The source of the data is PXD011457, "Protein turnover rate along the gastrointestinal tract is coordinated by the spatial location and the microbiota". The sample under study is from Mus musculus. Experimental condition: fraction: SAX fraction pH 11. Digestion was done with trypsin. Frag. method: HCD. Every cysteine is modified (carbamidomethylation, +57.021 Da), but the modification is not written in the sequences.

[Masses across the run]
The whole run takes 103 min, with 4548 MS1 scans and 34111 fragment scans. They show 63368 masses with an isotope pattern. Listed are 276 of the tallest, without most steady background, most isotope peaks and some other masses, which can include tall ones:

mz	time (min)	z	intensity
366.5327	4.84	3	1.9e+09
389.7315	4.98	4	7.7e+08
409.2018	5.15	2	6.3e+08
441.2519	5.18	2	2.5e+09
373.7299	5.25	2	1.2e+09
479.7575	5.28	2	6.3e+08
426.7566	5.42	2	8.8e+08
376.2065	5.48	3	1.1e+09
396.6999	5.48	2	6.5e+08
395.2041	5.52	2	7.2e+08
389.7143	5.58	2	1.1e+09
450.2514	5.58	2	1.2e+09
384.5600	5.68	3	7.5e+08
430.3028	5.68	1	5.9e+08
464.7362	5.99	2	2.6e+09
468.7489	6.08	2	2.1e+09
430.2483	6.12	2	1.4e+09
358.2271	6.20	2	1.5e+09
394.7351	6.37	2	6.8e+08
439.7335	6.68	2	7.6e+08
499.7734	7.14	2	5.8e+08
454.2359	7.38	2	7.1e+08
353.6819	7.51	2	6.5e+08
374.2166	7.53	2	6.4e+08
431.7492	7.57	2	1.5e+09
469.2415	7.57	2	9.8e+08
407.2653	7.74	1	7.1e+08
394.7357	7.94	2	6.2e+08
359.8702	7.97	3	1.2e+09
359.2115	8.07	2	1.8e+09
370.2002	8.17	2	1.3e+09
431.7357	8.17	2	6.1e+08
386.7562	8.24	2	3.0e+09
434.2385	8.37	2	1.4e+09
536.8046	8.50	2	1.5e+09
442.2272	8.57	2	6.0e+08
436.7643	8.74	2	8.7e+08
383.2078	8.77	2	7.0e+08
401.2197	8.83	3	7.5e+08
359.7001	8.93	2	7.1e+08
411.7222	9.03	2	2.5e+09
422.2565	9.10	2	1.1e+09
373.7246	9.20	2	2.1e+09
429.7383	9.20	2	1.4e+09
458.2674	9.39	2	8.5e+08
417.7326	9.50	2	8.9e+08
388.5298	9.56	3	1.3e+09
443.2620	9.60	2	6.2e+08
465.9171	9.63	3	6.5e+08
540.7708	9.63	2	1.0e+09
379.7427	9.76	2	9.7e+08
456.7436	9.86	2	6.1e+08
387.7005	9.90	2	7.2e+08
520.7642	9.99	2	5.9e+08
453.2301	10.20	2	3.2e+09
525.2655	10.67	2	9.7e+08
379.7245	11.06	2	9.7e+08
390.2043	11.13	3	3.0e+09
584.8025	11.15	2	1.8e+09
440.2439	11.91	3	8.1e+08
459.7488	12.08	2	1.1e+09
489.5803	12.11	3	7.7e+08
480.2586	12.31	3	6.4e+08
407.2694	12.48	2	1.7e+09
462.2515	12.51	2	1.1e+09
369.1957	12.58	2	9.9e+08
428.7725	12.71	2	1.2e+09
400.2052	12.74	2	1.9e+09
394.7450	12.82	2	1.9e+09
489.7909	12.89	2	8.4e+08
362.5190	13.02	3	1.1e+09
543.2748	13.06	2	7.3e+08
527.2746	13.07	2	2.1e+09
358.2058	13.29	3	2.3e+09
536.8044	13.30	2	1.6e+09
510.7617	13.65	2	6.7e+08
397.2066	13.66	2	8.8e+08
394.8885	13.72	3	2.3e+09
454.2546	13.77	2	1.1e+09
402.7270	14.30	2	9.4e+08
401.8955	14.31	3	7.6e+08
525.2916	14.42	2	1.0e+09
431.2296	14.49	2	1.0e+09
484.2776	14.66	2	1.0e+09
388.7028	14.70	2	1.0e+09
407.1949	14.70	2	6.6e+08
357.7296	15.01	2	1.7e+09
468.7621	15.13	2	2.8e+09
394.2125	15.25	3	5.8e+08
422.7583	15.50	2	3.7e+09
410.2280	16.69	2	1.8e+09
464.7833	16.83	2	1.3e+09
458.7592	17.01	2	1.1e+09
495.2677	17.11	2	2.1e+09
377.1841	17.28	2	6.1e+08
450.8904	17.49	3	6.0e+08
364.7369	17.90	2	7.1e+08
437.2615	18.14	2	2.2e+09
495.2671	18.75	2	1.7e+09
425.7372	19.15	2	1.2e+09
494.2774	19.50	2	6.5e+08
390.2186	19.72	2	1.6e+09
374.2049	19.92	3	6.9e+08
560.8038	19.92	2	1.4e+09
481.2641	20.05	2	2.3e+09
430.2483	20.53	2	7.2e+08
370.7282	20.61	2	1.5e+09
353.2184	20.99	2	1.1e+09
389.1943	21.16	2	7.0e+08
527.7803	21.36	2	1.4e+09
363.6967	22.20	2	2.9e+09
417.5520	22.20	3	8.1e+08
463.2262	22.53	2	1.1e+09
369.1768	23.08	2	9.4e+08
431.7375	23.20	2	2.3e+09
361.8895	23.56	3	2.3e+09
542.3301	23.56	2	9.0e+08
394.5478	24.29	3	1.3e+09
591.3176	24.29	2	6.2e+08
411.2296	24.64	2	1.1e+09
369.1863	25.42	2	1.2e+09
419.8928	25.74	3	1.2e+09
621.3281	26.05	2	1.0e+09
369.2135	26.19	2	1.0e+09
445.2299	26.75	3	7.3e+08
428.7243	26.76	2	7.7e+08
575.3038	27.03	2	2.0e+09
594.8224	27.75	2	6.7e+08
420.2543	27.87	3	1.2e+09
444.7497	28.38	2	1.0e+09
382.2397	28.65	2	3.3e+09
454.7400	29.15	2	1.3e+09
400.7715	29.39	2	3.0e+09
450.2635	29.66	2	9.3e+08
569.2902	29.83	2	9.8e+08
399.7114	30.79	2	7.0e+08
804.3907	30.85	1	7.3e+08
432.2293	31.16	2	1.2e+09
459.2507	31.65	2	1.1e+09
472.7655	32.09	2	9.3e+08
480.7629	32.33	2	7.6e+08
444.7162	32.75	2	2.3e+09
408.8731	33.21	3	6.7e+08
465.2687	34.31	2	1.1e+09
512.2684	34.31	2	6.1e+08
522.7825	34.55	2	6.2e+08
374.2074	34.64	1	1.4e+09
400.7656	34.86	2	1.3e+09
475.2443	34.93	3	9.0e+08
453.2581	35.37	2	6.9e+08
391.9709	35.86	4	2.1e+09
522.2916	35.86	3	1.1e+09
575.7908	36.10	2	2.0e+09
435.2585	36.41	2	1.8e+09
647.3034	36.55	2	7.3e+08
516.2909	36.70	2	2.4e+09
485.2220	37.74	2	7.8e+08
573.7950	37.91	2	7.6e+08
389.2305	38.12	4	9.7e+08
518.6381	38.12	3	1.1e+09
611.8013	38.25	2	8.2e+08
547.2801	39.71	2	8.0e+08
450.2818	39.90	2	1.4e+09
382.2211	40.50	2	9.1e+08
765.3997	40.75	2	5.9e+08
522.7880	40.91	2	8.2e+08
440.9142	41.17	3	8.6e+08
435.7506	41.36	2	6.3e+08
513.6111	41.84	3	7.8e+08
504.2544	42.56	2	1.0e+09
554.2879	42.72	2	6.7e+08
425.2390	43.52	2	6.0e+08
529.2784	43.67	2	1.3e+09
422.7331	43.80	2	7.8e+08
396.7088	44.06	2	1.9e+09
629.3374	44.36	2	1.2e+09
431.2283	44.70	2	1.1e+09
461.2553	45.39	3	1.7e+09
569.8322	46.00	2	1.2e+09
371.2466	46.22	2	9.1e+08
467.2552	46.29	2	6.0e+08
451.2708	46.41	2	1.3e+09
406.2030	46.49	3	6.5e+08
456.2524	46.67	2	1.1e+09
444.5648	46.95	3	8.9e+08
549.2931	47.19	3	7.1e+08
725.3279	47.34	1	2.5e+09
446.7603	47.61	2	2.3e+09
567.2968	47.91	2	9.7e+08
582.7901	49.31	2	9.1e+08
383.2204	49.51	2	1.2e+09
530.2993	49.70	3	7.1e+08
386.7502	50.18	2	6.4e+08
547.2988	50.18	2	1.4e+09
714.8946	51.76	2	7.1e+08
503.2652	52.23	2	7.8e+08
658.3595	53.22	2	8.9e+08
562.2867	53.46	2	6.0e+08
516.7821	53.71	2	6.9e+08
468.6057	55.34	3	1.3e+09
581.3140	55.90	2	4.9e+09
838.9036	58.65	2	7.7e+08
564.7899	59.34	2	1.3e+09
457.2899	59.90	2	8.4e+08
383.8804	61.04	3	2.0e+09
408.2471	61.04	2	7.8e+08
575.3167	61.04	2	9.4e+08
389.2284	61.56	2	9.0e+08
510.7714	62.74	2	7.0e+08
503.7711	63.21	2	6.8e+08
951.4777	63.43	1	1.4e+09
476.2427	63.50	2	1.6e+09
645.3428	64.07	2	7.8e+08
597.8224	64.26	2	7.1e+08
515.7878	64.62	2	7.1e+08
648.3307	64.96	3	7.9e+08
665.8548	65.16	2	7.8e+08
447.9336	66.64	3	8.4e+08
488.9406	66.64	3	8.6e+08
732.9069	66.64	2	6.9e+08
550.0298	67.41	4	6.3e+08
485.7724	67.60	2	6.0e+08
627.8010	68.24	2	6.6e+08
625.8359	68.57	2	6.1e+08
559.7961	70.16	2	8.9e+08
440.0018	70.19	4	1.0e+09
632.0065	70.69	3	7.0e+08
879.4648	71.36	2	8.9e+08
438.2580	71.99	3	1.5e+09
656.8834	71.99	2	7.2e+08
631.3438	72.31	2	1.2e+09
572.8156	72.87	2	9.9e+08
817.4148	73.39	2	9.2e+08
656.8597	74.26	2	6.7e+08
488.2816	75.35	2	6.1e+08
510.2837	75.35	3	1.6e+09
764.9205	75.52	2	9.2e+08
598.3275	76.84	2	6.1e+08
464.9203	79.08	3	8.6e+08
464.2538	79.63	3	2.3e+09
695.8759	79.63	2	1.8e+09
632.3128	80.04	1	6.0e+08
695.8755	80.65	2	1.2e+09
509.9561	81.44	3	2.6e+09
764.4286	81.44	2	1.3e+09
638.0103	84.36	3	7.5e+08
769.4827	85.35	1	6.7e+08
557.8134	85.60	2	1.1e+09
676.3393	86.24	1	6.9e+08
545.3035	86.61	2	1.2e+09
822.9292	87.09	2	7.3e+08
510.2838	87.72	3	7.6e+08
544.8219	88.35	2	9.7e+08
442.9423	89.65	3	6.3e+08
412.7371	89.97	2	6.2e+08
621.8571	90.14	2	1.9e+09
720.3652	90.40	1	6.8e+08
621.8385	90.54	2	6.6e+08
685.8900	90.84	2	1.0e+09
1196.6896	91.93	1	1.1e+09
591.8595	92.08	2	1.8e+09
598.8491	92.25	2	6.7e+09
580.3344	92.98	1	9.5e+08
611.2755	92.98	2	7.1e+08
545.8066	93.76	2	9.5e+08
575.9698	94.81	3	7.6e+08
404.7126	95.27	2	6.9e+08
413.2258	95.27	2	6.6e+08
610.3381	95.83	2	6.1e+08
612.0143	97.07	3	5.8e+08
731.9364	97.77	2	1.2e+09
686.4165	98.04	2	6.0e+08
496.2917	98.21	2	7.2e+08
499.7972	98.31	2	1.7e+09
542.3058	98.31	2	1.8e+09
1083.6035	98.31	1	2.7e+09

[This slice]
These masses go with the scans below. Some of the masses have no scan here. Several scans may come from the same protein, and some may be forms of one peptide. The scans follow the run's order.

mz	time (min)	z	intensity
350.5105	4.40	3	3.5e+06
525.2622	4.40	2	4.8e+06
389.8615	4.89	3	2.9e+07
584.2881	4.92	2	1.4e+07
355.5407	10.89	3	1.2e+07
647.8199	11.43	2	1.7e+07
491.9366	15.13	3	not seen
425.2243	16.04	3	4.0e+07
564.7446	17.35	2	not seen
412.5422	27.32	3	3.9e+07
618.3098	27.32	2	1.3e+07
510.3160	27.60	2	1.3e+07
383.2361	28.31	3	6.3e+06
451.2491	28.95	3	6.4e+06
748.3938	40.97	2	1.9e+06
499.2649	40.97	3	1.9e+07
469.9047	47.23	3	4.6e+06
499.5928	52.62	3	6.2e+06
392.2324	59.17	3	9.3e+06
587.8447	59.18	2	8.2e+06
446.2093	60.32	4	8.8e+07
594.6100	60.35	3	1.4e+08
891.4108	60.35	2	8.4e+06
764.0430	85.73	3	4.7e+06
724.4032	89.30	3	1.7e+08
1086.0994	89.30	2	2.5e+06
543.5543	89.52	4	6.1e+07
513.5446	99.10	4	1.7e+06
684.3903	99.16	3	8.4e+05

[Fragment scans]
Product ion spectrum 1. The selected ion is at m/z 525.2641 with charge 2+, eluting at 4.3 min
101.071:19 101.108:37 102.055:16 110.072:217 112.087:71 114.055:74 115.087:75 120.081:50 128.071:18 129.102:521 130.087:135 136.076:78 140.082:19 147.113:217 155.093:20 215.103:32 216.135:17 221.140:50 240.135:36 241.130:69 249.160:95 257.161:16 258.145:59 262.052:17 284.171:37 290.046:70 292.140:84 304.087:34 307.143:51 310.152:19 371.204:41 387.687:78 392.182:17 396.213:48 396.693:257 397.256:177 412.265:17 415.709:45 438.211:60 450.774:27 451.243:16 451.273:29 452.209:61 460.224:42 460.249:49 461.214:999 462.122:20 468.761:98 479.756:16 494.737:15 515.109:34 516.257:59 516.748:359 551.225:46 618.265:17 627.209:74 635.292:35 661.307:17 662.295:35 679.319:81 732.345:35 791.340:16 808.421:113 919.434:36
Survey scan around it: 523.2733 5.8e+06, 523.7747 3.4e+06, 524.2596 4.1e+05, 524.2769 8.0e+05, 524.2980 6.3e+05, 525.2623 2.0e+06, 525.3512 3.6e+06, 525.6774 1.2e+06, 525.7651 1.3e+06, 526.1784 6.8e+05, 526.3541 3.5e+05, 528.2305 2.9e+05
Labelled peaks:
* 147.113 = y1
* 679.319 = y5
* 114.055 = b1
* 215.103 = b2
* 371.204 = b3
* 618.265 = b5
* 387.687 = b6++
* 452.209 = b7++
* 129.102 = y1-H2O
* 130.087 = y1-NH3
* 258.145 = y2-H2O
* 661.307 = y5-H2O
* 662.295 = y5-NH3
* 919.434 = y7-NH3
* 460.224 = y7-NH3++
* 516.257 = prec-H2O++
* 516.748 = prec-NH3++
* 101.108 = imm K
* 102.055 = imm E
* 112.087 = imm R-NH3
Hits:
- [+42.0106]-ATRSCREK (confidence 0.99)

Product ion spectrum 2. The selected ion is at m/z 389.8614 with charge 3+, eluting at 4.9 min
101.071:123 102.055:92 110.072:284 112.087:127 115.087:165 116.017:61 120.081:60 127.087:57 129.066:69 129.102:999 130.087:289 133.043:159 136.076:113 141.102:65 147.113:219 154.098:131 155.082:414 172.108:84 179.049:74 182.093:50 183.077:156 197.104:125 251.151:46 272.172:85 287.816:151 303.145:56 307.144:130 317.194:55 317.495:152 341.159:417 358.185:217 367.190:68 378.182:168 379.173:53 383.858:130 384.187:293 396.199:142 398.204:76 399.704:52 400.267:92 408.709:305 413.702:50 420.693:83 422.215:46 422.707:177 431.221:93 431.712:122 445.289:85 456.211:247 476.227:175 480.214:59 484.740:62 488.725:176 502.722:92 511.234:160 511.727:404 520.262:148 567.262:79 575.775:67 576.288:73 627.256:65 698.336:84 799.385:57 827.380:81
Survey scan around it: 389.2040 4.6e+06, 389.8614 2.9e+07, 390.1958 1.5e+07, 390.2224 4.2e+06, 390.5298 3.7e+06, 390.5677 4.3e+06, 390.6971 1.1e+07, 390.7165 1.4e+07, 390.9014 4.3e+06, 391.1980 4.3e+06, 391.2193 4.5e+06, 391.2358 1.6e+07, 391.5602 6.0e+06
Labelled peaks:
* 147.113 = y1
* 307.144 = y2
* 378.182 = y5++
* 484.740 = y7++
* 520.262 = y8++
* 576.288 = b5
* 431.221 = b7++
* 511.234 = b8++
* 129.102 = y1-H2O
* 130.087 = y1-NH3
* 476.227 = y7-NH3++
* 182.093 = b2-H2O
* 183.077 = b2-NH3
* 396.199 = b4-NH3
* 358.185 = b6-NH3++
* 422.215 = b7-H2O++
* 422.707 = b7-NH3++
* 502.722 = b8-NH3++
* 101.071 = a1
* 172.108 = a2
* 383.858 = prec-H2O+++
* 384.187 = prec-NH3+++
* 102.055 = imm E
* 112.087 = imm R-NH3
* 133.043 = imm C(cam)
* 136.076 = imm Y
Hits:
- QAGRYRECK (confidence 0.99)

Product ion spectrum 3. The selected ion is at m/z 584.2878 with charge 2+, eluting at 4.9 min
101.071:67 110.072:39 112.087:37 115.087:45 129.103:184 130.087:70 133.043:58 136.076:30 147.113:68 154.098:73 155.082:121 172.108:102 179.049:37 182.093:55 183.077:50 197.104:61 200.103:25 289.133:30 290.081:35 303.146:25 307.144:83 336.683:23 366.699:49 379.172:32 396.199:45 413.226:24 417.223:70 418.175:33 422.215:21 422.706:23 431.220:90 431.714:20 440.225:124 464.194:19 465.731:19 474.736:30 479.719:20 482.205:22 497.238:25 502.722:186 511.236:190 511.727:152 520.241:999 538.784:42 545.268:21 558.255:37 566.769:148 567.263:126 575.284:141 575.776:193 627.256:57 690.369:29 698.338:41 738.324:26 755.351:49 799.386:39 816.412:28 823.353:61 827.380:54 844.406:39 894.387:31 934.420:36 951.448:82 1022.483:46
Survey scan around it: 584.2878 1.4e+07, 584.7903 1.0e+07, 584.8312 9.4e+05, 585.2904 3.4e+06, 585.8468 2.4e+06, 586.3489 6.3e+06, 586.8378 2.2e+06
The same neutral mass as scan 2, at another charge and at about the same time. Recurring here: scan 2's b7++, b8++, y1 and y2.
Labelled peaks:
* 147.113 = y1
* 307.144 = y2
* 755.351 = y5
* 200.103 = b2
* 413.226 = b4
* 366.699 = b6++
* 431.220 = b7++
* 511.236 = b8++
* 129.103 = y1-H2O
* 130.087 = y1-NH3
* 289.133 = y2-H2O
* 418.175 = y3-H2O
* 738.324 = y5-NH3
* 951.448 = y7-NH3
* 1022.483 = y8-NH3
* 182.093 = b2-H2O
* 183.077 = b2-NH3
* 396.199 = b4-NH3
* 844.406 = b7-NH3
* 422.215 = b7-H2O++
* 422.706 = b7-NH3++
* 502.722 = b8-NH3++
* 101.071 = a1
* 172.108 = a2
* 575.284 = prec-H2O++
* 575.776 = prec-NH3++
* 112.087 = imm R-NH3
* 133.043 = imm C(cam)
* 136.076 = imm Y
Hits:
- QAGRYRECK (confidence 0.99)

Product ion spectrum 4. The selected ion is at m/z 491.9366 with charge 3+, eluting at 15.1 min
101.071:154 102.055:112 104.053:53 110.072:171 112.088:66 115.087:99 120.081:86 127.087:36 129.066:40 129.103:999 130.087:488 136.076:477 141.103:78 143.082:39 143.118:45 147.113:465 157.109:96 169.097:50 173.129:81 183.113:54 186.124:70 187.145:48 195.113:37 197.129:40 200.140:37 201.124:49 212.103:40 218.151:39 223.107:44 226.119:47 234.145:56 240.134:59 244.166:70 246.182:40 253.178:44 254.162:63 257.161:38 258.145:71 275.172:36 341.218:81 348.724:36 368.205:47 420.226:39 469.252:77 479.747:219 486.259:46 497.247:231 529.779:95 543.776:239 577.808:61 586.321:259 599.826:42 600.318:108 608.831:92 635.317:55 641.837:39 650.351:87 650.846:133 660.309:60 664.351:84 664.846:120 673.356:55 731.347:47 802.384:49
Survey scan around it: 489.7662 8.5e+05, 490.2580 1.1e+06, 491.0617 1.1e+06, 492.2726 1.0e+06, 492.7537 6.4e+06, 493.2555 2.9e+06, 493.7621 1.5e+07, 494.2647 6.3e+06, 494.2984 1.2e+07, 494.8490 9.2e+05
Labelled peaks:
* 147.113 = y1
* 275.172 = y2
* 254.162 = b2
* 368.205 = b3
* 497.247 = b4
* 660.309 = b5
* 731.347 = b6
* 802.384 = b7
* 479.747 = b8++
* 543.776 = b9++
* 600.318 = b10++
* 664.351 = b11++
* 129.103 = y1-H2O
* 130.087 = y1-NH3
* 257.161 = y2-H2O
* 258.145 = y2-NH3
* 650.351 = y11-H2O++
* 469.252 = a4
* 486.259 = prec-NH3+++
* 115.087 = AA-CO internal
* 143.082 = AA internal
* 212.103 = PN internal
* 101.071 = imm Q
* 102.055 = imm E
* 112.088 = imm R-NH3
* 136.076 = imm Y
* 650.846 = y11-H2O++ M+1
* 664.846 = b11++ M+1
Hits:
- RPNEYAARQLQK (confidence 0.99)

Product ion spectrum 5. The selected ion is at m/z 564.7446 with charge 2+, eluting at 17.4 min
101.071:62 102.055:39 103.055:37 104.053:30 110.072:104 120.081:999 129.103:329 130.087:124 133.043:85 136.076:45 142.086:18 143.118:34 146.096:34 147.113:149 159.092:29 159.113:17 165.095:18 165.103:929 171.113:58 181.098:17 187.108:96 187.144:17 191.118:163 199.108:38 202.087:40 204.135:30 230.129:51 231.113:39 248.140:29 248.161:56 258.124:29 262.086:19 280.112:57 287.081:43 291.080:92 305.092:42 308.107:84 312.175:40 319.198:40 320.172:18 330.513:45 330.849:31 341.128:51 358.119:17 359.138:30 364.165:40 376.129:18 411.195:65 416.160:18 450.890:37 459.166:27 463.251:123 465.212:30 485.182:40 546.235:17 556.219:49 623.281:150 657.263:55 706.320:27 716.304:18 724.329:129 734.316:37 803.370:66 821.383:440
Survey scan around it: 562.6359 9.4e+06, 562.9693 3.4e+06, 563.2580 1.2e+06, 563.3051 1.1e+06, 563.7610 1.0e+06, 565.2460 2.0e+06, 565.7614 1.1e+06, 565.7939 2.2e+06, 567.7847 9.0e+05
Labelled peaks:
* 147.113 = y1
* 248.161 = y2
* 319.198 = y3
* 463.251 = y5
* 623.281 = y6
* 724.329 = y7
* 821.383 = y8
* 411.195 = y8++
* 308.107 = b2
* 129.103 = y1-H2O
* 130.087 = y1-NH3
* 706.320 = y7-H2O
* 803.370 = y8-H2O
* 280.112 = a2
* 171.113 = PT-CO internal
* 181.098 = PT-H2O internal
* 199.108 = PT internal
* 262.086 = TC internal
* 287.081 = CGS-H2O internal
* 305.092 = CGS internal
* 341.128 = CPT-H2O internal
* 359.138 = CPT internal
* 376.129 = CGSA internal
* 416.160 = PTCG internal
* 120.081 = imm F
* 133.043 = imm C(cam)
Hits:
- FCPTCGSATK (confidence 0.99)

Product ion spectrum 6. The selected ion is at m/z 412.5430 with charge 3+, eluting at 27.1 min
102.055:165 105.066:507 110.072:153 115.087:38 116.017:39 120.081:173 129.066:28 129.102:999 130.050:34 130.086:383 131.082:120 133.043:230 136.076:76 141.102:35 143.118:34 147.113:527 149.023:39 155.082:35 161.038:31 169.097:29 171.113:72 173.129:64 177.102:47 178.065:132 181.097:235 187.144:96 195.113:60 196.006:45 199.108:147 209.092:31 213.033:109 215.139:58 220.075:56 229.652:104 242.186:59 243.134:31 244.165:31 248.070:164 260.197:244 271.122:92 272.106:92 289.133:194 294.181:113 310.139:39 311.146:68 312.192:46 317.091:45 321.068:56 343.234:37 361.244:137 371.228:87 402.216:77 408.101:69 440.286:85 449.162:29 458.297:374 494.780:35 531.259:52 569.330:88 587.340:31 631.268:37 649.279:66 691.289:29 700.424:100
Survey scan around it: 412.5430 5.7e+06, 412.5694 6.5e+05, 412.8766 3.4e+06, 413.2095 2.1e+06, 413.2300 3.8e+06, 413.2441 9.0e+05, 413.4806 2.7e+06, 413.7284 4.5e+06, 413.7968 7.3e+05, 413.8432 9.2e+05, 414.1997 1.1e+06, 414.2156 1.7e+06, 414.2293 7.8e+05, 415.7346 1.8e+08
Labelled peaks:
* 147.113 = y1
* 260.197 = y2
* 361.244 = y3
* 458.297 = y4
* 229.652 = y4++
* 587.340 = y5
* 700.424 = y6
* 494.780 = y8++
* 248.070 = b2
* 408.101 = b3
* 649.279 = b5
* 129.102 = y1-H2O
* 130.086 = y1-NH3
* 242.186 = y2-H2O
* 343.234 = y3-H2O
* 440.286 = y4-H2O
* 569.330 = y5-H2O
* 631.268 = b5-H2O
* 220.075 = a2
* 294.181 = PTL-H2O internal
* 312.192 = PTL internal
* 371.228 = KLE internal
* 402.216 = CKL internal
* 449.162 = CCK internal
* 531.259 = CKLE internal
* 102.055 = imm E
* 133.043 = imm C(cam)
Hits:
- SCCKLEPTLK (confidence 0.99)

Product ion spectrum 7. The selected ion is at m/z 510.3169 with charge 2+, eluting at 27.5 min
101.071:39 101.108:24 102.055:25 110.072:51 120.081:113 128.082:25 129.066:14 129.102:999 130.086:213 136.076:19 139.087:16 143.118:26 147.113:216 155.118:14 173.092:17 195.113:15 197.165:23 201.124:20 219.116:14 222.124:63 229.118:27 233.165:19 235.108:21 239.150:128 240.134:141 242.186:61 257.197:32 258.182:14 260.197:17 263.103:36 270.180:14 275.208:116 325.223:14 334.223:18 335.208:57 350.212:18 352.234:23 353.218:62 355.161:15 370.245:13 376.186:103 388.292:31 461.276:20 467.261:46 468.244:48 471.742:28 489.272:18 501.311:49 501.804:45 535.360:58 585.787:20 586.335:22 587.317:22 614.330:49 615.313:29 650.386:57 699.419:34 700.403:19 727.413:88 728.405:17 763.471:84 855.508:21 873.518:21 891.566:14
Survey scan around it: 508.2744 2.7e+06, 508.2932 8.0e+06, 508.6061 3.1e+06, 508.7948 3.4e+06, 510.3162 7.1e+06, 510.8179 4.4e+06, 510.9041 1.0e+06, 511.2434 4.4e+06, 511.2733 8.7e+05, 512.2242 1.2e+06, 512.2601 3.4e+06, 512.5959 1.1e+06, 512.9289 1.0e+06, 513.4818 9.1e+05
Labelled peaks:
* 147.113 = y1
* 275.208 = y2
* 388.292 = y3
* 535.360 = y4
* 650.386 = y5
* 763.471 = y6
* 891.566 = y7
* 370.245 = b3
* 873.518 = b7
* 129.102 = y1-H2O
* 130.086 = y1-NH3
* 257.197 = y2-H2O
* 258.182 = y2-NH3
* 239.150 = b2-H2O
* 240.134 = b2-NH3
* 352.234 = b3-H2O
* 353.218 = b3-NH3
* 467.261 = b4-H2O
* 468.244 = b4-NH3
* 614.330 = b5-H2O
* 615.313 = b5-NH3
* 727.413 = b6-H2O
* 728.405 = b6-NH3
* 855.508 = b7-H2O
* 101.071 = a1
* 501.311 = prec-H2O++
* 501.804 = prec-NH3++
* 201.124 = LD-CO internal
* 229.118 = LD internal
* 235.108 = DF-CO internal
* 242.186 = KL internal
* 263.103 = DF internal
* 376.186 = LDF internal
* 489.272 = LDFL internal
* 101.108 = imm K
* 120.081 = imm F
Hits:
- QKLDFLKK (confidence 0.99)

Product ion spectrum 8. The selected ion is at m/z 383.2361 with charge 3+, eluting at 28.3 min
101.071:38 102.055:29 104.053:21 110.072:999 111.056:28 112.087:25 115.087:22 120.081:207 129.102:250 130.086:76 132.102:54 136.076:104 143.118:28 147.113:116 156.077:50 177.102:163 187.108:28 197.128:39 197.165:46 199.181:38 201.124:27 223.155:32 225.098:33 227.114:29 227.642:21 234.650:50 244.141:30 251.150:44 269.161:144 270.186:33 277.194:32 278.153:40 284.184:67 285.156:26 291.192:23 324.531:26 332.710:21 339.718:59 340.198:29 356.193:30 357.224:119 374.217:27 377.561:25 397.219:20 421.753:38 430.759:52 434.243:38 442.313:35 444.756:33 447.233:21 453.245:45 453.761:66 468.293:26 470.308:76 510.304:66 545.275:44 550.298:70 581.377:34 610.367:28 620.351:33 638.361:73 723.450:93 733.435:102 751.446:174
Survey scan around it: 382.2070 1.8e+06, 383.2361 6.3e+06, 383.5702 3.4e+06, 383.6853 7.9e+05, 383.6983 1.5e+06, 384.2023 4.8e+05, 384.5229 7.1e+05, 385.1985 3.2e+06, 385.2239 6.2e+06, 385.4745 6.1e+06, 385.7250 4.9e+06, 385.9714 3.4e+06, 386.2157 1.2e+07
Labelled peaks: none made
Hits: no peptide assigned

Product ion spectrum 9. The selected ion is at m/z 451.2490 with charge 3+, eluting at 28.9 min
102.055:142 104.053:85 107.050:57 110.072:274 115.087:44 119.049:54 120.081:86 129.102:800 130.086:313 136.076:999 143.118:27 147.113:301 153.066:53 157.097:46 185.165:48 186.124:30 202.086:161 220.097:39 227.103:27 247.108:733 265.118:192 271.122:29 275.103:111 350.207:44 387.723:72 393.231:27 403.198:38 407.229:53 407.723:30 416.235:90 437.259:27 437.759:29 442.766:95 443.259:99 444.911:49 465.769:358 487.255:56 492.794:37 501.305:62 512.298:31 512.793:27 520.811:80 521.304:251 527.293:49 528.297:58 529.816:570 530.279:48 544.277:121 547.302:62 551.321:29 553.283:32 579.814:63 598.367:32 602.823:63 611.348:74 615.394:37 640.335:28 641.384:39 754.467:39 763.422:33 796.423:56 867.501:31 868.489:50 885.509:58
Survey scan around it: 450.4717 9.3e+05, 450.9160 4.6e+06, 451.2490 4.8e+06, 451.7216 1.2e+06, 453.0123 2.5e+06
Labelled peaks:
* 147.113 = y1
* 615.394 = y5
* 501.305 = y8++
* 529.816 = y9++
* 611.348 = y10++
* 553.283 = b9++
* 129.102 = y1-H2O
* 130.086 = y1-NH3
* 598.367 = y5-NH3
* 754.467 = y6-NH3
* 885.509 = y7-NH3
* 443.259 = y7-NH3++
* 492.794 = y8-NH3++
* 521.304 = y9-NH3++
* 275.103 = b2-H2O
* 487.255 = b8-H2O++
* 544.277 = b9-H2O++
* 102.055 = a1
* 265.118 = a2
* 444.911 = prec-H2O+++
* 157.097 = GV internal
* 104.053 = imm M
* 136.076 = imm Y
Hits:
- EYGVMRVRNVK as its M+1 isotope (confidence 0.99)

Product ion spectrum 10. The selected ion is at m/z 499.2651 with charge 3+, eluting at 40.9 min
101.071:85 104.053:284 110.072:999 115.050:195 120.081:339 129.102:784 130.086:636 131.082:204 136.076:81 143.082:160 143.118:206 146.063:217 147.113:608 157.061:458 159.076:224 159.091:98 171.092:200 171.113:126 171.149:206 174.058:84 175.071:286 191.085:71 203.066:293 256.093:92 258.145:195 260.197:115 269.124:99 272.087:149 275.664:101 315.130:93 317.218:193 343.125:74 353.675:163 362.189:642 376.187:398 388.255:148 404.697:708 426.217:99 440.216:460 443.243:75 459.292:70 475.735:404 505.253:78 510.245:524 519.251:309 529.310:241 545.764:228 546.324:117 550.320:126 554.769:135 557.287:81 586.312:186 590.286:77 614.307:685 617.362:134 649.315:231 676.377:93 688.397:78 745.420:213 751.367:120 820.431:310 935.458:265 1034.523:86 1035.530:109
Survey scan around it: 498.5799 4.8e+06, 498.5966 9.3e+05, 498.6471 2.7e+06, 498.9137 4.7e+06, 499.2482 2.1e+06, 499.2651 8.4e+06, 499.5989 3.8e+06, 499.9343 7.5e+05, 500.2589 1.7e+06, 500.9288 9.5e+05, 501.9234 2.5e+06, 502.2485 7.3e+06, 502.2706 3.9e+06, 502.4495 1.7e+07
Labelled peaks:
* 147.113 = y1
* 260.197 = y2
* 317.218 = y3
* 388.255 = y4
* 459.292 = y5
* 546.324 = y6
* 617.362 = y7
* 688.397 = y8
* 745.420 = y9
* 174.058 = b1
* 443.243 = b3
* 557.287 = b4
* 614.307 = b5
* 751.367 = b6
* 376.187 = b6++
* 404.697 = b7++
* 440.216 = b8++
* 475.735 = b9++
* 519.251 = b10++
* 554.769 = b11++
* 590.286 = b12++
* 129.102 = y1-H2O
* 130.086 = y1-NH3
* 1035.530 = y12-H2O
* 426.217 = b3-NH3
* 510.245 = b10-H2O++
* 545.764 = b11-H2O++
* 146.063 = a1
* 586.312 = a5
* 131.082 = AS-CO internal
* 143.082 = AA internal
* 143.118 = GL-CO internal
* 159.076 = AS internal
* 171.113 = GL internal
* 104.053 = imm M
* 110.072 = imm H
Hits:
- [+42.0106]-MIRNGHGAASAAGLK (confidence 0.99)

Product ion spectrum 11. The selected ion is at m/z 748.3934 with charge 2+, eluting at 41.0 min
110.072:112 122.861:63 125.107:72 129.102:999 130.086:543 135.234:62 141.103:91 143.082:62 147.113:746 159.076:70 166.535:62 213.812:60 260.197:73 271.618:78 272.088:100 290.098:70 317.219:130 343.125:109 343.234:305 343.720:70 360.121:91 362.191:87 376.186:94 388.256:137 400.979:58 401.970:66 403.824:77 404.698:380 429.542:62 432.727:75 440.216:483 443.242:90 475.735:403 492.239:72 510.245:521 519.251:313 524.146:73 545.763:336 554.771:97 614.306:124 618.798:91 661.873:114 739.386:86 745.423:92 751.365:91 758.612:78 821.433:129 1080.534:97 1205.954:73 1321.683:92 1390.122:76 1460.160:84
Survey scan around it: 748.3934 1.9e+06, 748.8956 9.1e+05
The same neutral mass as scan 10, at another charge and at about the same time. Recurring here: scan 10's b9++, b10++, b11++, y1, y2, y3, y4 and y9.
Labelled peaks:
* 147.113 = y1
* 260.197 = y2
* 317.219 = y3
* 388.256 = y4
* 745.423 = y9
* 661.873 = y14++
* 443.242 = b3
* 614.306 = b5
* 751.365 = b6
* 404.698 = b7++
* 440.216 = b8++
* 475.735 = b9++
* 519.251 = b10++
* 554.771 = b11++
* 618.798 = b13++
* 129.102 = y1-H2O
* 130.086 = y1-NH3
* 510.245 = b10-H2O++
* 545.763 = b11-H2O++
* 739.386 = prec-H2O++
* 143.082 = AA internal
* 159.076 = AS internal
* 110.072 = imm H
Hits:
- [+42.0106]-MIRNGHGAASAAGLK (confidence 0.99)

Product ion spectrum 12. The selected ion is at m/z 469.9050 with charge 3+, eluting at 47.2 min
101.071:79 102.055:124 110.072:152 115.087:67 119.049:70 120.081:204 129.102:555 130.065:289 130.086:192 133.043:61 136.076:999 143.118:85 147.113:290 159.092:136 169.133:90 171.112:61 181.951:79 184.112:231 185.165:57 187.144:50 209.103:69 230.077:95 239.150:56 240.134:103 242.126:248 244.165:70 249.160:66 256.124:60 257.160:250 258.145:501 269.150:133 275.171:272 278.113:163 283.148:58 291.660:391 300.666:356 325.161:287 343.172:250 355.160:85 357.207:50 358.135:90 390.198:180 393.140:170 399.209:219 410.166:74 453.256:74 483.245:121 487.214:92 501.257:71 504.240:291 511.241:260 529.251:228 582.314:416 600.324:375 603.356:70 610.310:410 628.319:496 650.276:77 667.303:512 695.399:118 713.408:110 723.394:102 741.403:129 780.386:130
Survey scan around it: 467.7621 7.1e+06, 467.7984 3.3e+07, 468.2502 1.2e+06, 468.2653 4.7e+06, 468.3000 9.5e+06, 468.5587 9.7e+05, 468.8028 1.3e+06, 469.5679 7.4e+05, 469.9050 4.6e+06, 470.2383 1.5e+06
Labelled peaks:
* 147.113 = y1
* 275.171 = y2
* 390.198 = y3
* 504.240 = y4
* 667.303 = y5
* 780.386 = y6
* 343.172 = b3
* 529.251 = b4
* 628.319 = b5
* 741.403 = b6
* 129.102 = y1-H2O
* 130.086 = y1-NH3
* 257.160 = y2-H2O
* 258.145 = y2-NH3
* 487.214 = y4-NH3
* 650.276 = y5-NH3
* 325.161 = b3-H2O
* 511.241 = b4-H2O
* 256.124 = b4-H2O++
* 610.310 = b5-H2O
* 723.394 = b6-H2O
* 102.055 = a1
* 501.257 = a4
* 600.324 = a5
* 713.408 = a6
* 230.077 = ND internal
* 278.113 = YN internal
* 358.135 = NDQ internal
* 393.140 = YND internal
* 101.071 = imm Q
* 136.076 = imm Y
* 159.092 = imm W
Hits:
- EGRWVIYNDQK (confidence 0.99)

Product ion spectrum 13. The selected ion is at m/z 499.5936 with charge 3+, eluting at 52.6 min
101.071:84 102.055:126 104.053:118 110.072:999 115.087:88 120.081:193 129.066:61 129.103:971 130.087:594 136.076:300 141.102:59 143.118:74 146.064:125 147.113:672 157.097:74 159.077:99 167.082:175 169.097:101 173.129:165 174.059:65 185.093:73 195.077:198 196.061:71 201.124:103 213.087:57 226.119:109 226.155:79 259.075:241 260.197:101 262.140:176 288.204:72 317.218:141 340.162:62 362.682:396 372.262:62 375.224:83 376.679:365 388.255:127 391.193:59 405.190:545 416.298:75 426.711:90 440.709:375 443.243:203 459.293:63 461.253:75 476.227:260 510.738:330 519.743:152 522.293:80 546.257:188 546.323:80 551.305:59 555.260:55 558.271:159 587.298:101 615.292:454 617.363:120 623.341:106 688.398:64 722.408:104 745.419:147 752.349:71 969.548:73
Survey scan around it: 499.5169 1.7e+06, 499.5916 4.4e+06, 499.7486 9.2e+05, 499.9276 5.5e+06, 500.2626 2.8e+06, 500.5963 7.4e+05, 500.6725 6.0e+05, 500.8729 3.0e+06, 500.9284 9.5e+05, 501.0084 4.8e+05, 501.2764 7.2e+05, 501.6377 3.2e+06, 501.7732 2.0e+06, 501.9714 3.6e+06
Against scan 10, the neutral mass is about 0.99 Da heavier. Recurring here: that scan's y2, y3, y4, y5, y6, y7, y8 and y9. Moved by the same mass, divided by the ion's charge: scan 10's b4 to 558.271, b5 to 615.292, b6 to 752.349, b6++ to 376.679, b7++ to 405.190.
Labelled peaks:
* 147.113 = y1
* 260.197 = y2
* 317.218 = y3
* 388.255 = y4
* 459.293 = y5
* 546.323 = y6
* 617.363 = y7
* 688.398 = y8
* 745.419 = y9
* 558.271 = b4
* 615.292 = b5
* 752.349 = b6
* 376.679 = b6++
* 405.190 = b7++
* 440.709 = b8++
* 476.227 = b9++
* 519.743 = b10++
* 555.260 = b11++
* 129.103 = y1-H2O
* 130.087 = y1-NH3
* 461.253 = y11-H2O++
* 510.738 = b10-H2O++
* 546.257 = b11-H2O++
* 101.071 = GA-CO internal
* 129.066 = GA internal
* 159.077 = AS internal
* 104.053 = imm M
* 110.072 = imm H
Hits:
- [+43.0058]-MIRNGHGAASAAGLK (confidence 0.80)

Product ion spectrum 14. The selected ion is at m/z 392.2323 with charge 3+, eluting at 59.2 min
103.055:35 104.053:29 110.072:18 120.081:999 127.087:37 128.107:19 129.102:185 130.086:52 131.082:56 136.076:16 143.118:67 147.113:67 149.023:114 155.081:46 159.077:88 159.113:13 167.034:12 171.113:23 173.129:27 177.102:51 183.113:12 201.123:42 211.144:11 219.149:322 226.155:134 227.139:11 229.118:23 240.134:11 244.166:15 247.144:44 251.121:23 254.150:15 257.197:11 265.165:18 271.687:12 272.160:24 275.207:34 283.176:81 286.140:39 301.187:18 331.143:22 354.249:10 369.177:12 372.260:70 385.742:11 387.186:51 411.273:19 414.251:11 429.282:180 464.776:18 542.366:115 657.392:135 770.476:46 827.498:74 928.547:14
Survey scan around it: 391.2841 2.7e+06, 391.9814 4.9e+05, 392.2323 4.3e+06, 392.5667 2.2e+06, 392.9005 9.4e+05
Labelled peaks:
* 147.113 = y1
* 275.207 = y2
* 372.260 = y3
* 429.282 = y4
* 542.366 = y5
* 271.687 = y5++
* 657.392 = y6
* 770.476 = y7
* 385.742 = y7++
* 827.498 = y8
* 414.251 = y8++
* 928.547 = y9
* 464.776 = y9++
* 247.144 = b2
* 129.102 = y1-H2O
* 130.086 = y1-NH3
* 257.197 = y2-H2O
* 354.249 = y3-H2O
* 411.273 = y4-H2O
* 219.149 = a2
* 127.087 = GP-CO internal
* 131.082 = TG-CO internal
* 143.118 = GL-CO internal
* 155.081 = GP internal
* 159.077 = TG internal
* 171.113 = GL internal
* 173.129 = VT-CO internal
* 183.113 = VT-H2O internal
* 201.123 = VT internal
* 226.155 = PK internal
* 229.118 = LD internal
* 254.150 = TGL-H2O internal
* 272.160 = TGL internal
* 283.176 = GPK internal
* 286.140 = GLD internal
* 387.186 = TGLD internal
* 120.081 = imm F
Hits:
- FVTGLDIGPKK (confidence 0.99)

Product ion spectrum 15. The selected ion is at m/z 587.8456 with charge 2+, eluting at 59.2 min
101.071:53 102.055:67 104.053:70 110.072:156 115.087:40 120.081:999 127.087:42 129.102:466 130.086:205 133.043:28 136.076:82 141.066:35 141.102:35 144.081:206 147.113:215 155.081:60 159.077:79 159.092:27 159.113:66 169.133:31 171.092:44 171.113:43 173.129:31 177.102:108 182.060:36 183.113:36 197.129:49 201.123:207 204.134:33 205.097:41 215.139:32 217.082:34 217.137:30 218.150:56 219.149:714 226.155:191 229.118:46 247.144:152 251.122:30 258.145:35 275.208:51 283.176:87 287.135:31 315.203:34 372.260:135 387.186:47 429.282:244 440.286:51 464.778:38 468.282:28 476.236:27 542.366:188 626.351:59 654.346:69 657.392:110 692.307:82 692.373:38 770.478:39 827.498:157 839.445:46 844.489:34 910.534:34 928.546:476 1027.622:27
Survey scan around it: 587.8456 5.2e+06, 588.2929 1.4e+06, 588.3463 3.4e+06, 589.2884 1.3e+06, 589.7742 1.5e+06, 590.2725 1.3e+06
Same neutral mass as scan 14, in a different charge state and at about the same time. Recurring here: that scan's y3, y4, y5, y6, y7, y8, y9 and y9++.
Labelled peaks:
* 147.113 = y1
* 275.208 = y2
* 372.260 = y3
* 429.282 = y4
* 542.366 = y5
* 657.392 = y6
* 770.478 = y7
* 827.498 = y8
* 928.546 = y9
* 464.778 = y9++
* 1027.622 = y10
* 247.144 = b2
* 129.102 = y1-H2O
* 130.086 = y1-NH3
* 910.534 = y9-H2O
* 219.149 = a2
* 127.087 = GP-CO internal
* 141.066 = TG-H2O internal
* 155.081 = GP internal
* 159.077 = TG internal
* 171.113 = GL internal
* 173.129 = VT-CO internal
* 183.113 = VT-H2O internal
* 201.123 = VT internal
* 226.155 = PK internal
* 229.118 = LD internal
* 258.145 = VTG internal
* 283.176 = GPK internal
* 387.186 = TGLD internal
* 120.081 = imm F
Hits:
- FVTGLDIGPKK (confidence 0.99)

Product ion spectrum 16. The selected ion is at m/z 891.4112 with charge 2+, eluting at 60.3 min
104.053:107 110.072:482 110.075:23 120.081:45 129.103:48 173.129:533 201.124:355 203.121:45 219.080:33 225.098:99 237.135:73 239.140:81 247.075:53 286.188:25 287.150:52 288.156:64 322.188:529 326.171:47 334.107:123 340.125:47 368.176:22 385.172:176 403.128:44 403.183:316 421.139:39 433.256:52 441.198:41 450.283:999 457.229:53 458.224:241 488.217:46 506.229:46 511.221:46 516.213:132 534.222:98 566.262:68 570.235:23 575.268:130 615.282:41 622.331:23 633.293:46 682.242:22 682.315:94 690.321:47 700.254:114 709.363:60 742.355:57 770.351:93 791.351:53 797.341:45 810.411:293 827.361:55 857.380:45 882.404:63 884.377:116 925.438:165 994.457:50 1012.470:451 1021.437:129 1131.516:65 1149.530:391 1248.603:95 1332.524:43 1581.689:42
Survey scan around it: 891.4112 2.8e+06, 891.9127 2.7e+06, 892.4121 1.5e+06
Labelled peaks:
* 450.283 = y3
* 622.331 = y5
* 709.363 = y6
* 810.411 = y7
* 925.438 = y8
* 1012.470 = y9
* 1149.530 = y10
* 575.268 = y10++
* 1248.603 = y11
* 690.321 = y12++
* 1581.689 = y14
* 791.351 = y14++
* 201.124 = b2
* 288.156 = b3
* 403.183 = b4
* 534.222 = b5
* 633.293 = b6
* 770.351 = b7
* 857.380 = b8
* 129.103 = y1-H2O
* 286.188 = y2-NH3
* 433.256 = y3-NH3
* 994.457 = y9-H2O
* 1131.516 = y10-H2O
* 566.262 = y10-H2O++
* 385.172 = b4-H2O
* 516.213 = b5-H2O
* 615.282 = b6-H2O
* 173.129 = a2
* 506.229 = a5
* 742.355 = a7
* 882.404 = prec-H2O++
* 219.080 = DM-CO internal
* 225.098 = HS internal
* 237.135 = VH internal
* 247.075 = DM internal
* 334.107 = SDM internal
* 340.125 = HSD internal
* 368.176 = MVH internal
* 104.053 = imm M
* 110.072 = imm H
* 120.081 = imm F
Hits:
- SLSDMVHSDTSGDFRK (confidence 0.99)

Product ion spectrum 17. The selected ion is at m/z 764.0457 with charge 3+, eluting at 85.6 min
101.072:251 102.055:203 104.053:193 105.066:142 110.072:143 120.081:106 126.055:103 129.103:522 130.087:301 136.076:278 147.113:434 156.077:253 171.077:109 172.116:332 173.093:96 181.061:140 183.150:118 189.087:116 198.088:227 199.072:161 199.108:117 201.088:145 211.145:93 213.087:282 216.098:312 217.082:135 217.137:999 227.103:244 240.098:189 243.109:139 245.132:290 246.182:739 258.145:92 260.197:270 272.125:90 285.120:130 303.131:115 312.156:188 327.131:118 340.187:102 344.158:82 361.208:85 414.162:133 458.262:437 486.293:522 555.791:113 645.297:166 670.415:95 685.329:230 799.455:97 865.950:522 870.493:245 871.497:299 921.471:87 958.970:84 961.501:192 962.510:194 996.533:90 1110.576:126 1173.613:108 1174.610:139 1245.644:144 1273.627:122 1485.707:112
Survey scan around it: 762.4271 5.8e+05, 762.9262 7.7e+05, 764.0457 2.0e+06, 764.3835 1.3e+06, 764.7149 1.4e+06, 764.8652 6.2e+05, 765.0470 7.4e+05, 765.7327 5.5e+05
Labelled peaks:
* 147.113 = y1
* 246.182 = y2
* 361.208 = y3
* 458.262 = y4
* 865.950 = y14++
* 217.082 = b2
* 129.103 = y1-H2O
* 130.087 = y1-NH3
* 921.471 = y15-NH3++
* 199.072 = b2-H2O
* 414.162 = b4-H2O
* 102.055 = a1
* 189.087 = a2
* 285.120 = SSQ-H2O internal
* 303.131 = SSQ internal
* 312.156 = PDV internal
* 344.158 = SQQ internal
* 101.072 = imm Q
* 136.076 = imm Y
Hits:
- ESSQQPEVRLCQLNYPDVK (confidence 0.90)

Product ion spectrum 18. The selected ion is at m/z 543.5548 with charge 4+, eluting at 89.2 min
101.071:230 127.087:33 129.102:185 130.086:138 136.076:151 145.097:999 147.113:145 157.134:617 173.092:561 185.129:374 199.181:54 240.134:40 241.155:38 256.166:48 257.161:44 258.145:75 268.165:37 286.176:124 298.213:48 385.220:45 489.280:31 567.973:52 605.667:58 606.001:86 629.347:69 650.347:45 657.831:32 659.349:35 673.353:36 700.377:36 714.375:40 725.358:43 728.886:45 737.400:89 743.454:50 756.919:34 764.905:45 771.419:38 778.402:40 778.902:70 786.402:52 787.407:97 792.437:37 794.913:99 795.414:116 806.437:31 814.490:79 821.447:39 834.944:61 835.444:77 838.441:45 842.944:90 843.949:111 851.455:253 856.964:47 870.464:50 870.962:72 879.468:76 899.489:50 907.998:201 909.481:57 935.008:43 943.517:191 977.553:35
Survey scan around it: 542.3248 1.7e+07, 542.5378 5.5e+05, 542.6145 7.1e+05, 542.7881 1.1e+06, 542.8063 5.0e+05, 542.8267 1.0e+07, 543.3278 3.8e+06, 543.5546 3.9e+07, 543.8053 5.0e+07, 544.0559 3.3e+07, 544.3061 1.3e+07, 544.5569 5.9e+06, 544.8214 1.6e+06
Labelled peaks:
* 147.113 = y1
* 743.454 = y6
* 814.490 = y7
* 977.553 = y8
* 489.280 = y8++
* 659.349 = y11++
* 737.400 = y12++
* 794.913 = y13++
* 851.455 = y14++
* 567.973 = y14+++
* 907.998 = y15++
* 605.667 = y15+++
* 943.517 = y16++
* 629.347 = y16+++
* 173.092 = b2
* 286.176 = b3
* 129.102 = y1-H2O
* 130.086 = y1-NH3
* 257.161 = y2-H2O
* 258.145 = y2-NH3
* 650.347 = y11-H2O++
* 728.886 = y12-NH3++
* 786.402 = y13-NH3++
* 842.944 = y14-NH3++
* 899.489 = y15-NH3++
* 935.008 = y16-NH3++
* 268.165 = b3-H2O
* 145.097 = a2
* 157.134 = AL-CO internal
* 185.129 = AL internal
* 256.166 = ALA internal
* 298.213 = LAL internal
* 385.220 = LDR internal
* 101.071 = imm Q
* 136.076 = imm Y
* 606.001 = y15+++ M+1
* 795.414 = y13++ M+1
Hits:
- TALALLDRPNEYAARQLQK (confidence 0.99)

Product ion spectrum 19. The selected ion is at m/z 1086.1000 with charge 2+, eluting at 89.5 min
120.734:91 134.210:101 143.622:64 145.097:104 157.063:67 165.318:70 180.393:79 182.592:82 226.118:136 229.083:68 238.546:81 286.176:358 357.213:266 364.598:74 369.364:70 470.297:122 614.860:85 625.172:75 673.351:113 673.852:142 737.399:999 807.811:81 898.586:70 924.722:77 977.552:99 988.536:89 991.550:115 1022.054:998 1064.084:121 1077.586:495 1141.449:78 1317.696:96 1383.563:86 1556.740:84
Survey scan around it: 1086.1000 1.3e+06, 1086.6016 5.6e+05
Same neutral mass as scan 18, in a different charge state and at about the same time. Recurring here: scan 18's b3, y8 and y12++.
Labelled peaks:
* 977.552 = y8
* 1317.696 = y11
* 737.399 = y12++
* 286.176 = b3
* 357.213 = b4
* 470.297 = b5
* 991.550 = y17-NH3++
* 145.097 = a2
* 1077.586 = prec-NH3++
Hits:
- TALALLDRPNEYAARQLQK (confidence 0.90)

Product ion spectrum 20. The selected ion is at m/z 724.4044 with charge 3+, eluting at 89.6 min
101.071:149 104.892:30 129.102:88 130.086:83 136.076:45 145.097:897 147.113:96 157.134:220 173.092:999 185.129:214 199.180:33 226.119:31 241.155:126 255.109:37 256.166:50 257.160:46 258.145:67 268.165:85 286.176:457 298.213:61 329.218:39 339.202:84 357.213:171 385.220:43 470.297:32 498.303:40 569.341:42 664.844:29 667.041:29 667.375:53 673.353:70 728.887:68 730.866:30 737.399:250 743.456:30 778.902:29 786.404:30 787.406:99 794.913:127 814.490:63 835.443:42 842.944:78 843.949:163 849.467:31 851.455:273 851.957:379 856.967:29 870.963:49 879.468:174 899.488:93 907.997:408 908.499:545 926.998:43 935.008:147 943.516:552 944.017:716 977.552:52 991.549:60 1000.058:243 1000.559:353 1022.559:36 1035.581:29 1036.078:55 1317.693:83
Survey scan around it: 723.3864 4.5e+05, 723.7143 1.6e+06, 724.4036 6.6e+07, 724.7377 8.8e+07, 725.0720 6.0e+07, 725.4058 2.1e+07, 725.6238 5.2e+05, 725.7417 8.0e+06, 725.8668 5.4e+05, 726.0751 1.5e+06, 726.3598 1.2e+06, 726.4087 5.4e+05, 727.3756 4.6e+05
The same neutral mass as scan 18, at another charge and at about the same time. Recurring here: that scan's y6, y7, y8, y12++, y13++, y14++, y15++ and y16++.
Labelled peaks:
* 147.113 = y1
* 743.456 = y6
* 814.490 = y7
* 977.552 = y8
* 1317.693 = y11
* 737.399 = y12++
* 794.913 = y13++
* 851.455 = y14++
* 907.997 = y15++
* 943.516 = y16++
* 1000.058 = y17++
* 667.041 = y17+++
* 1035.581 = y18++
* 173.092 = b2
* 286.176 = b3
* 357.213 = b4
* 470.297 = b5
* 129.102 = y1-H2O
* 130.086 = y1-NH3
* 257.160 = y2-H2O
* 258.145 = y2-NH3
* 498.303 = y4-H2O
* 728.887 = y12-NH3++
* 786.404 = y13-NH3++
* 842.944 = y14-NH3++
* 899.488 = y15-NH3++
* 935.008 = y16-NH3++
* 991.549 = y17-NH3++
* 268.165 = b3-H2O
* 339.202 = b4-H2O
* 145.097 = a2
* 329.218 = a4
* 157.134 = AL-CO internal
* 185.129 = AL internal
* 256.166 = ALA internal
* 298.213 = LAL internal
* 385.220 = LDR internal
* 101.071 = imm Q
* 136.076 = imm Y
* 667.375 = y17+++ M+1
* 851.957 = y14++ M+1
* 908.499 = y15++ M+1
* 944.017 = y16++ M+1
* 1000.559 = y17++ M+1
* 1036.078 = y18++ M+1
Hits:
- TALALLDRPNEYAARQLQK (confidence 0.99)

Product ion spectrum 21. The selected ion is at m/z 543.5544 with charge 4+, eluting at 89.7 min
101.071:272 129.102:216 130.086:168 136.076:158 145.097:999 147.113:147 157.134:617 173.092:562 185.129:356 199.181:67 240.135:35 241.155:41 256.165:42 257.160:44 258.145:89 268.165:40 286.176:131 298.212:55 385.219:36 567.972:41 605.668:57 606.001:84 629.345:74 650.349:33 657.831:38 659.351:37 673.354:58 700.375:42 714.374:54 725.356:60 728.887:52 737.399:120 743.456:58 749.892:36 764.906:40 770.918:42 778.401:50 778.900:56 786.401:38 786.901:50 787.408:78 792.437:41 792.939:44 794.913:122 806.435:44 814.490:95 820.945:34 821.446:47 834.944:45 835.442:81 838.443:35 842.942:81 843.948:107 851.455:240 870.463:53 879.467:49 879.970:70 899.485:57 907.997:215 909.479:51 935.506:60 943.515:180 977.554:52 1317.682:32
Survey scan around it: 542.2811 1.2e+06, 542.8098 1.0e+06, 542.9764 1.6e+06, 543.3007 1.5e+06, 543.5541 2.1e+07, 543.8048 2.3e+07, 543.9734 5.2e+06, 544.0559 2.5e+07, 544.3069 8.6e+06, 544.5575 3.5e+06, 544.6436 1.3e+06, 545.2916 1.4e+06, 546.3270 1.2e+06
The same precursor as scan 18. The peaks in common include that scan's y12++, y13++, y14++, y14+++, y15++, y15+++, y16++ and y16+++.
Labelled peaks:
* 147.113 = y1
* 743.456 = y6
* 814.490 = y7
* 977.554 = y8
* 1317.682 = y11
* 659.351 = y11++
* 737.399 = y12++
* 794.913 = y13++
* 851.455 = y14++
* 567.972 = y14+++
* 907.997 = y15++
* 605.668 = y15+++
* 943.515 = y16++
* 629.345 = y16+++
* 173.092 = b2
* 286.176 = b3
* 129.102 = y1-H2O
* 130.086 = y1-NH3
* 257.160 = y2-H2O
* 258.145 = y2-NH3
* 650.349 = y11-H2O++
* 728.887 = y12-NH3++
* 786.401 = y13-NH3++
* 842.942 = y14-NH3++
* 899.485 = y15-NH3++
* 268.165 = b3-H2O
* 145.097 = a2
* 157.134 = AL-CO internal
* 185.129 = AL internal
* 256.165 = ALA internal
* 298.212 = LAL internal
* 385.219 = LDR internal
* 101.071 = imm Q
* 136.076 = imm Y
* 606.001 = y15+++ M+1
* 786.901 = y13-NH3++ M+1
* 787.408 = y13-NH3++ M+2
Hits:
- TALALLDRPNEYAARQLQK (confidence 0.99)

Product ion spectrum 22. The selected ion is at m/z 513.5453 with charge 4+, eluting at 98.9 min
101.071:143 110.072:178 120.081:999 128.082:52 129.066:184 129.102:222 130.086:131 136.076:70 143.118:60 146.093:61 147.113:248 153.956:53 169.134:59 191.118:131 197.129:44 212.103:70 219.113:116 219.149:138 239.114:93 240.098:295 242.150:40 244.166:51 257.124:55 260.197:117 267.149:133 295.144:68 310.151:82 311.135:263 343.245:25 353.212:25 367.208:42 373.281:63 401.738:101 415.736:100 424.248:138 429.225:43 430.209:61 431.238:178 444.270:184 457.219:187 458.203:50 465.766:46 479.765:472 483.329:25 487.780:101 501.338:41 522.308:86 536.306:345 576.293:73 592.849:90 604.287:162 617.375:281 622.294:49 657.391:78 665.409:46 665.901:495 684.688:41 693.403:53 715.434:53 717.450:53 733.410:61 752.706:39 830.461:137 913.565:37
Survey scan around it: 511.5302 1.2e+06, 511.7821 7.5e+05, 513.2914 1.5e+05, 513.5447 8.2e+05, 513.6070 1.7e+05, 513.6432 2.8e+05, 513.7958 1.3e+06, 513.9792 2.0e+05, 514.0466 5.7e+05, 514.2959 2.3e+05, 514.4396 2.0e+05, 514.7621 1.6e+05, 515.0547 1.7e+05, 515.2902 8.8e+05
Labelled peaks:
* 147.113 = y1
* 260.197 = y2
* 373.281 = y3
* 501.338 = y4
* 617.375 = y11++
* 665.901 = y12++
* 444.270 = y12+++
* 715.434 = y13++
* 257.124 = b2
* 622.294 = b5
* 129.102 = y1-H2O
* 130.086 = y1-NH3
* 483.329 = y4-H2O
* 657.391 = y12-NH3++
* 239.114 = b2-H2O
* 240.098 = b2-NH3
* 310.151 = b3-H2O
* 311.135 = b3-NH3
* 457.219 = b4-H2O
* 458.203 = b4-NH3
* 604.287 = b5-H2O
* 101.071 = a1
* 169.134 = VP-CO internal
* 191.118 = AF-CO internal
* 197.129 = VP internal
* 219.113 = AF internal
* 242.150 = QL internal
* 267.149 = FF-CO internal
* 295.144 = FF internal
* 110.072 = imm H
* 120.081 = imm F
Hits:
- QQAFFVPPSRAIAHQLIK (confidence 0.90)

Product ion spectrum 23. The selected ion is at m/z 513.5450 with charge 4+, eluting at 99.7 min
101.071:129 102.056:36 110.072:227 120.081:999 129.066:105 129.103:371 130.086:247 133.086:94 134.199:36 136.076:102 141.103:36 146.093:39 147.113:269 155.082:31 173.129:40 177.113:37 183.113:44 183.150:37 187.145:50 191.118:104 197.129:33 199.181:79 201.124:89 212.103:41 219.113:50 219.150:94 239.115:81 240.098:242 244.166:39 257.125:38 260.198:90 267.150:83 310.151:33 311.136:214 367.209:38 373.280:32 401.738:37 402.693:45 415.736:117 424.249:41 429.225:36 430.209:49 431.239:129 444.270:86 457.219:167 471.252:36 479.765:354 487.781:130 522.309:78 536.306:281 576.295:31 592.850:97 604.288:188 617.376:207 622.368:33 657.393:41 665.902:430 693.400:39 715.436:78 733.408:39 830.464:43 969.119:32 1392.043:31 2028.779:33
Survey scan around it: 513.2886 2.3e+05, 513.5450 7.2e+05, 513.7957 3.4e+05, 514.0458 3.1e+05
Same precursor as scan 22. Shared peaks include scan 22's b2, y1, y2, y3, y11++, y12++, y12+++ and y13++.
Labelled peaks:
* 147.113 = y1
* 260.198 = y2
* 373.280 = y3
* 187.145 = y3++
* 617.376 = y11++
* 665.902 = y12++
* 444.270 = y12+++
* 715.436 = y13++
* 257.125 = b2
* 129.103 = y1-H2O
* 130.086 = y1-NH3
* 657.393 = y12-NH3++
* 239.115 = b2-H2O
* 240.098 = b2-NH3
* 310.151 = b3-H2O
* 311.136 = b3-NH3
* 457.219 = b4-H2O
* 604.288 = b5-H2O
* 101.071 = a1
* 191.118 = AF-CO internal
* 197.129 = VP internal
* 219.113 = AF internal
* 622.368 = PPSRAI internal
* 110.072 = imm H
* 120.081 = imm F
Hits:
- QQAFFVPPSRAIAHQLIK (confidence 0.90)

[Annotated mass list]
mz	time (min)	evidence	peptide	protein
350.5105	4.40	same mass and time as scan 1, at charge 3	[+42.0106]-ATRSCREK	Smap1
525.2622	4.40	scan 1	[+42.0106]-ATRSCREK	Smap1
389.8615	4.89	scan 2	QAGRYRECK	Pcyt2
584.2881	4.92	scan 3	QAGRYRECK	Pcyt2
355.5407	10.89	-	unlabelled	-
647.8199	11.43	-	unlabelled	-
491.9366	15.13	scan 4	RPNEYAARQLQK	Anxa13
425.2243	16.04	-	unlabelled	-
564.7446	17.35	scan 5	FCPTCGSATK	Nudt12
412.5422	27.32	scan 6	SCCKLEPTLK	Dao
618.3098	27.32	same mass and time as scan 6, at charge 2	SCCKLEPTLK	Dao
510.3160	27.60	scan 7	QKLDFLKK	Tm9sf2
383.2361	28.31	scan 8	unlabelled	-
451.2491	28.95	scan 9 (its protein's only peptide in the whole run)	EYGVMRVRNVK as its M+1 isotope	Ptpn11 (rests on one peptide)
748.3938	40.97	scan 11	[+42.0106]-MIRNGHGAASAAGLK	Pcyt2
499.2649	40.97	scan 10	[+42.0106]-MIRNGHGAASAAGLK	Pcyt2
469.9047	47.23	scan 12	EGRWVIYNDQK	Usp5
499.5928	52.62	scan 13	[+43.0058]-MIRNGHGAASAAGLK (uncertain)	Pcyt2, if the peptide is right
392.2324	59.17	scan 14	FVTGLDIGPKK	Itga2
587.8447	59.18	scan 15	FVTGLDIGPKK	Itga2
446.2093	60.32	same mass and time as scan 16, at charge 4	SLSDMVHSDTSGDFRK	Anxa13
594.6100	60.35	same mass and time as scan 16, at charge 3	SLSDMVHSDTSGDFRK	Anxa13
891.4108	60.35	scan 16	SLSDMVHSDTSGDFRK	Anxa13
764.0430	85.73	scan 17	ESSQQPEVRLCQLNYPDVK	Nudt12
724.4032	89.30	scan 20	TALALLDRPNEYAARQLQK	Anxa13
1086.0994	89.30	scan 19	TALALLDRPNEYAARQLQK	Anxa13
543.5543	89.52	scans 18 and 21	TALALLDRPNEYAARQLQK	Anxa13
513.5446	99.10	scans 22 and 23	QQAFFVPPSRAIAHQLIK	Nudt12
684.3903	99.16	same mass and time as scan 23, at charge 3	QQAFFVPPSRAIAHQLIK	Nudt12

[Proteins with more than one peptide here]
- Scans 2, 3, 10 and 11: 2 peptides of Ethanolamine-phosphate cytidylyltransferase (Pcyt2, Q922E4). These scans cover residues 1-15 and 131-139 of its 404 residues. Scan 13 may belong here too.
- Scans 4, 16, 18, 19, 20 and 21: 3 peptides of Annexin A13 (Anxa13, Q99JG3). These scans cover residues 80-98 and 295-310 of its 317 residues.
- Scans 5, 17, 22 and 23: 3 peptides of NAD-capped RNA hydrolase NUDT12 (Nudt12, Q9DCN1). These scans cover residues 167-185, 283-292 and 436-453 of its 462 residues.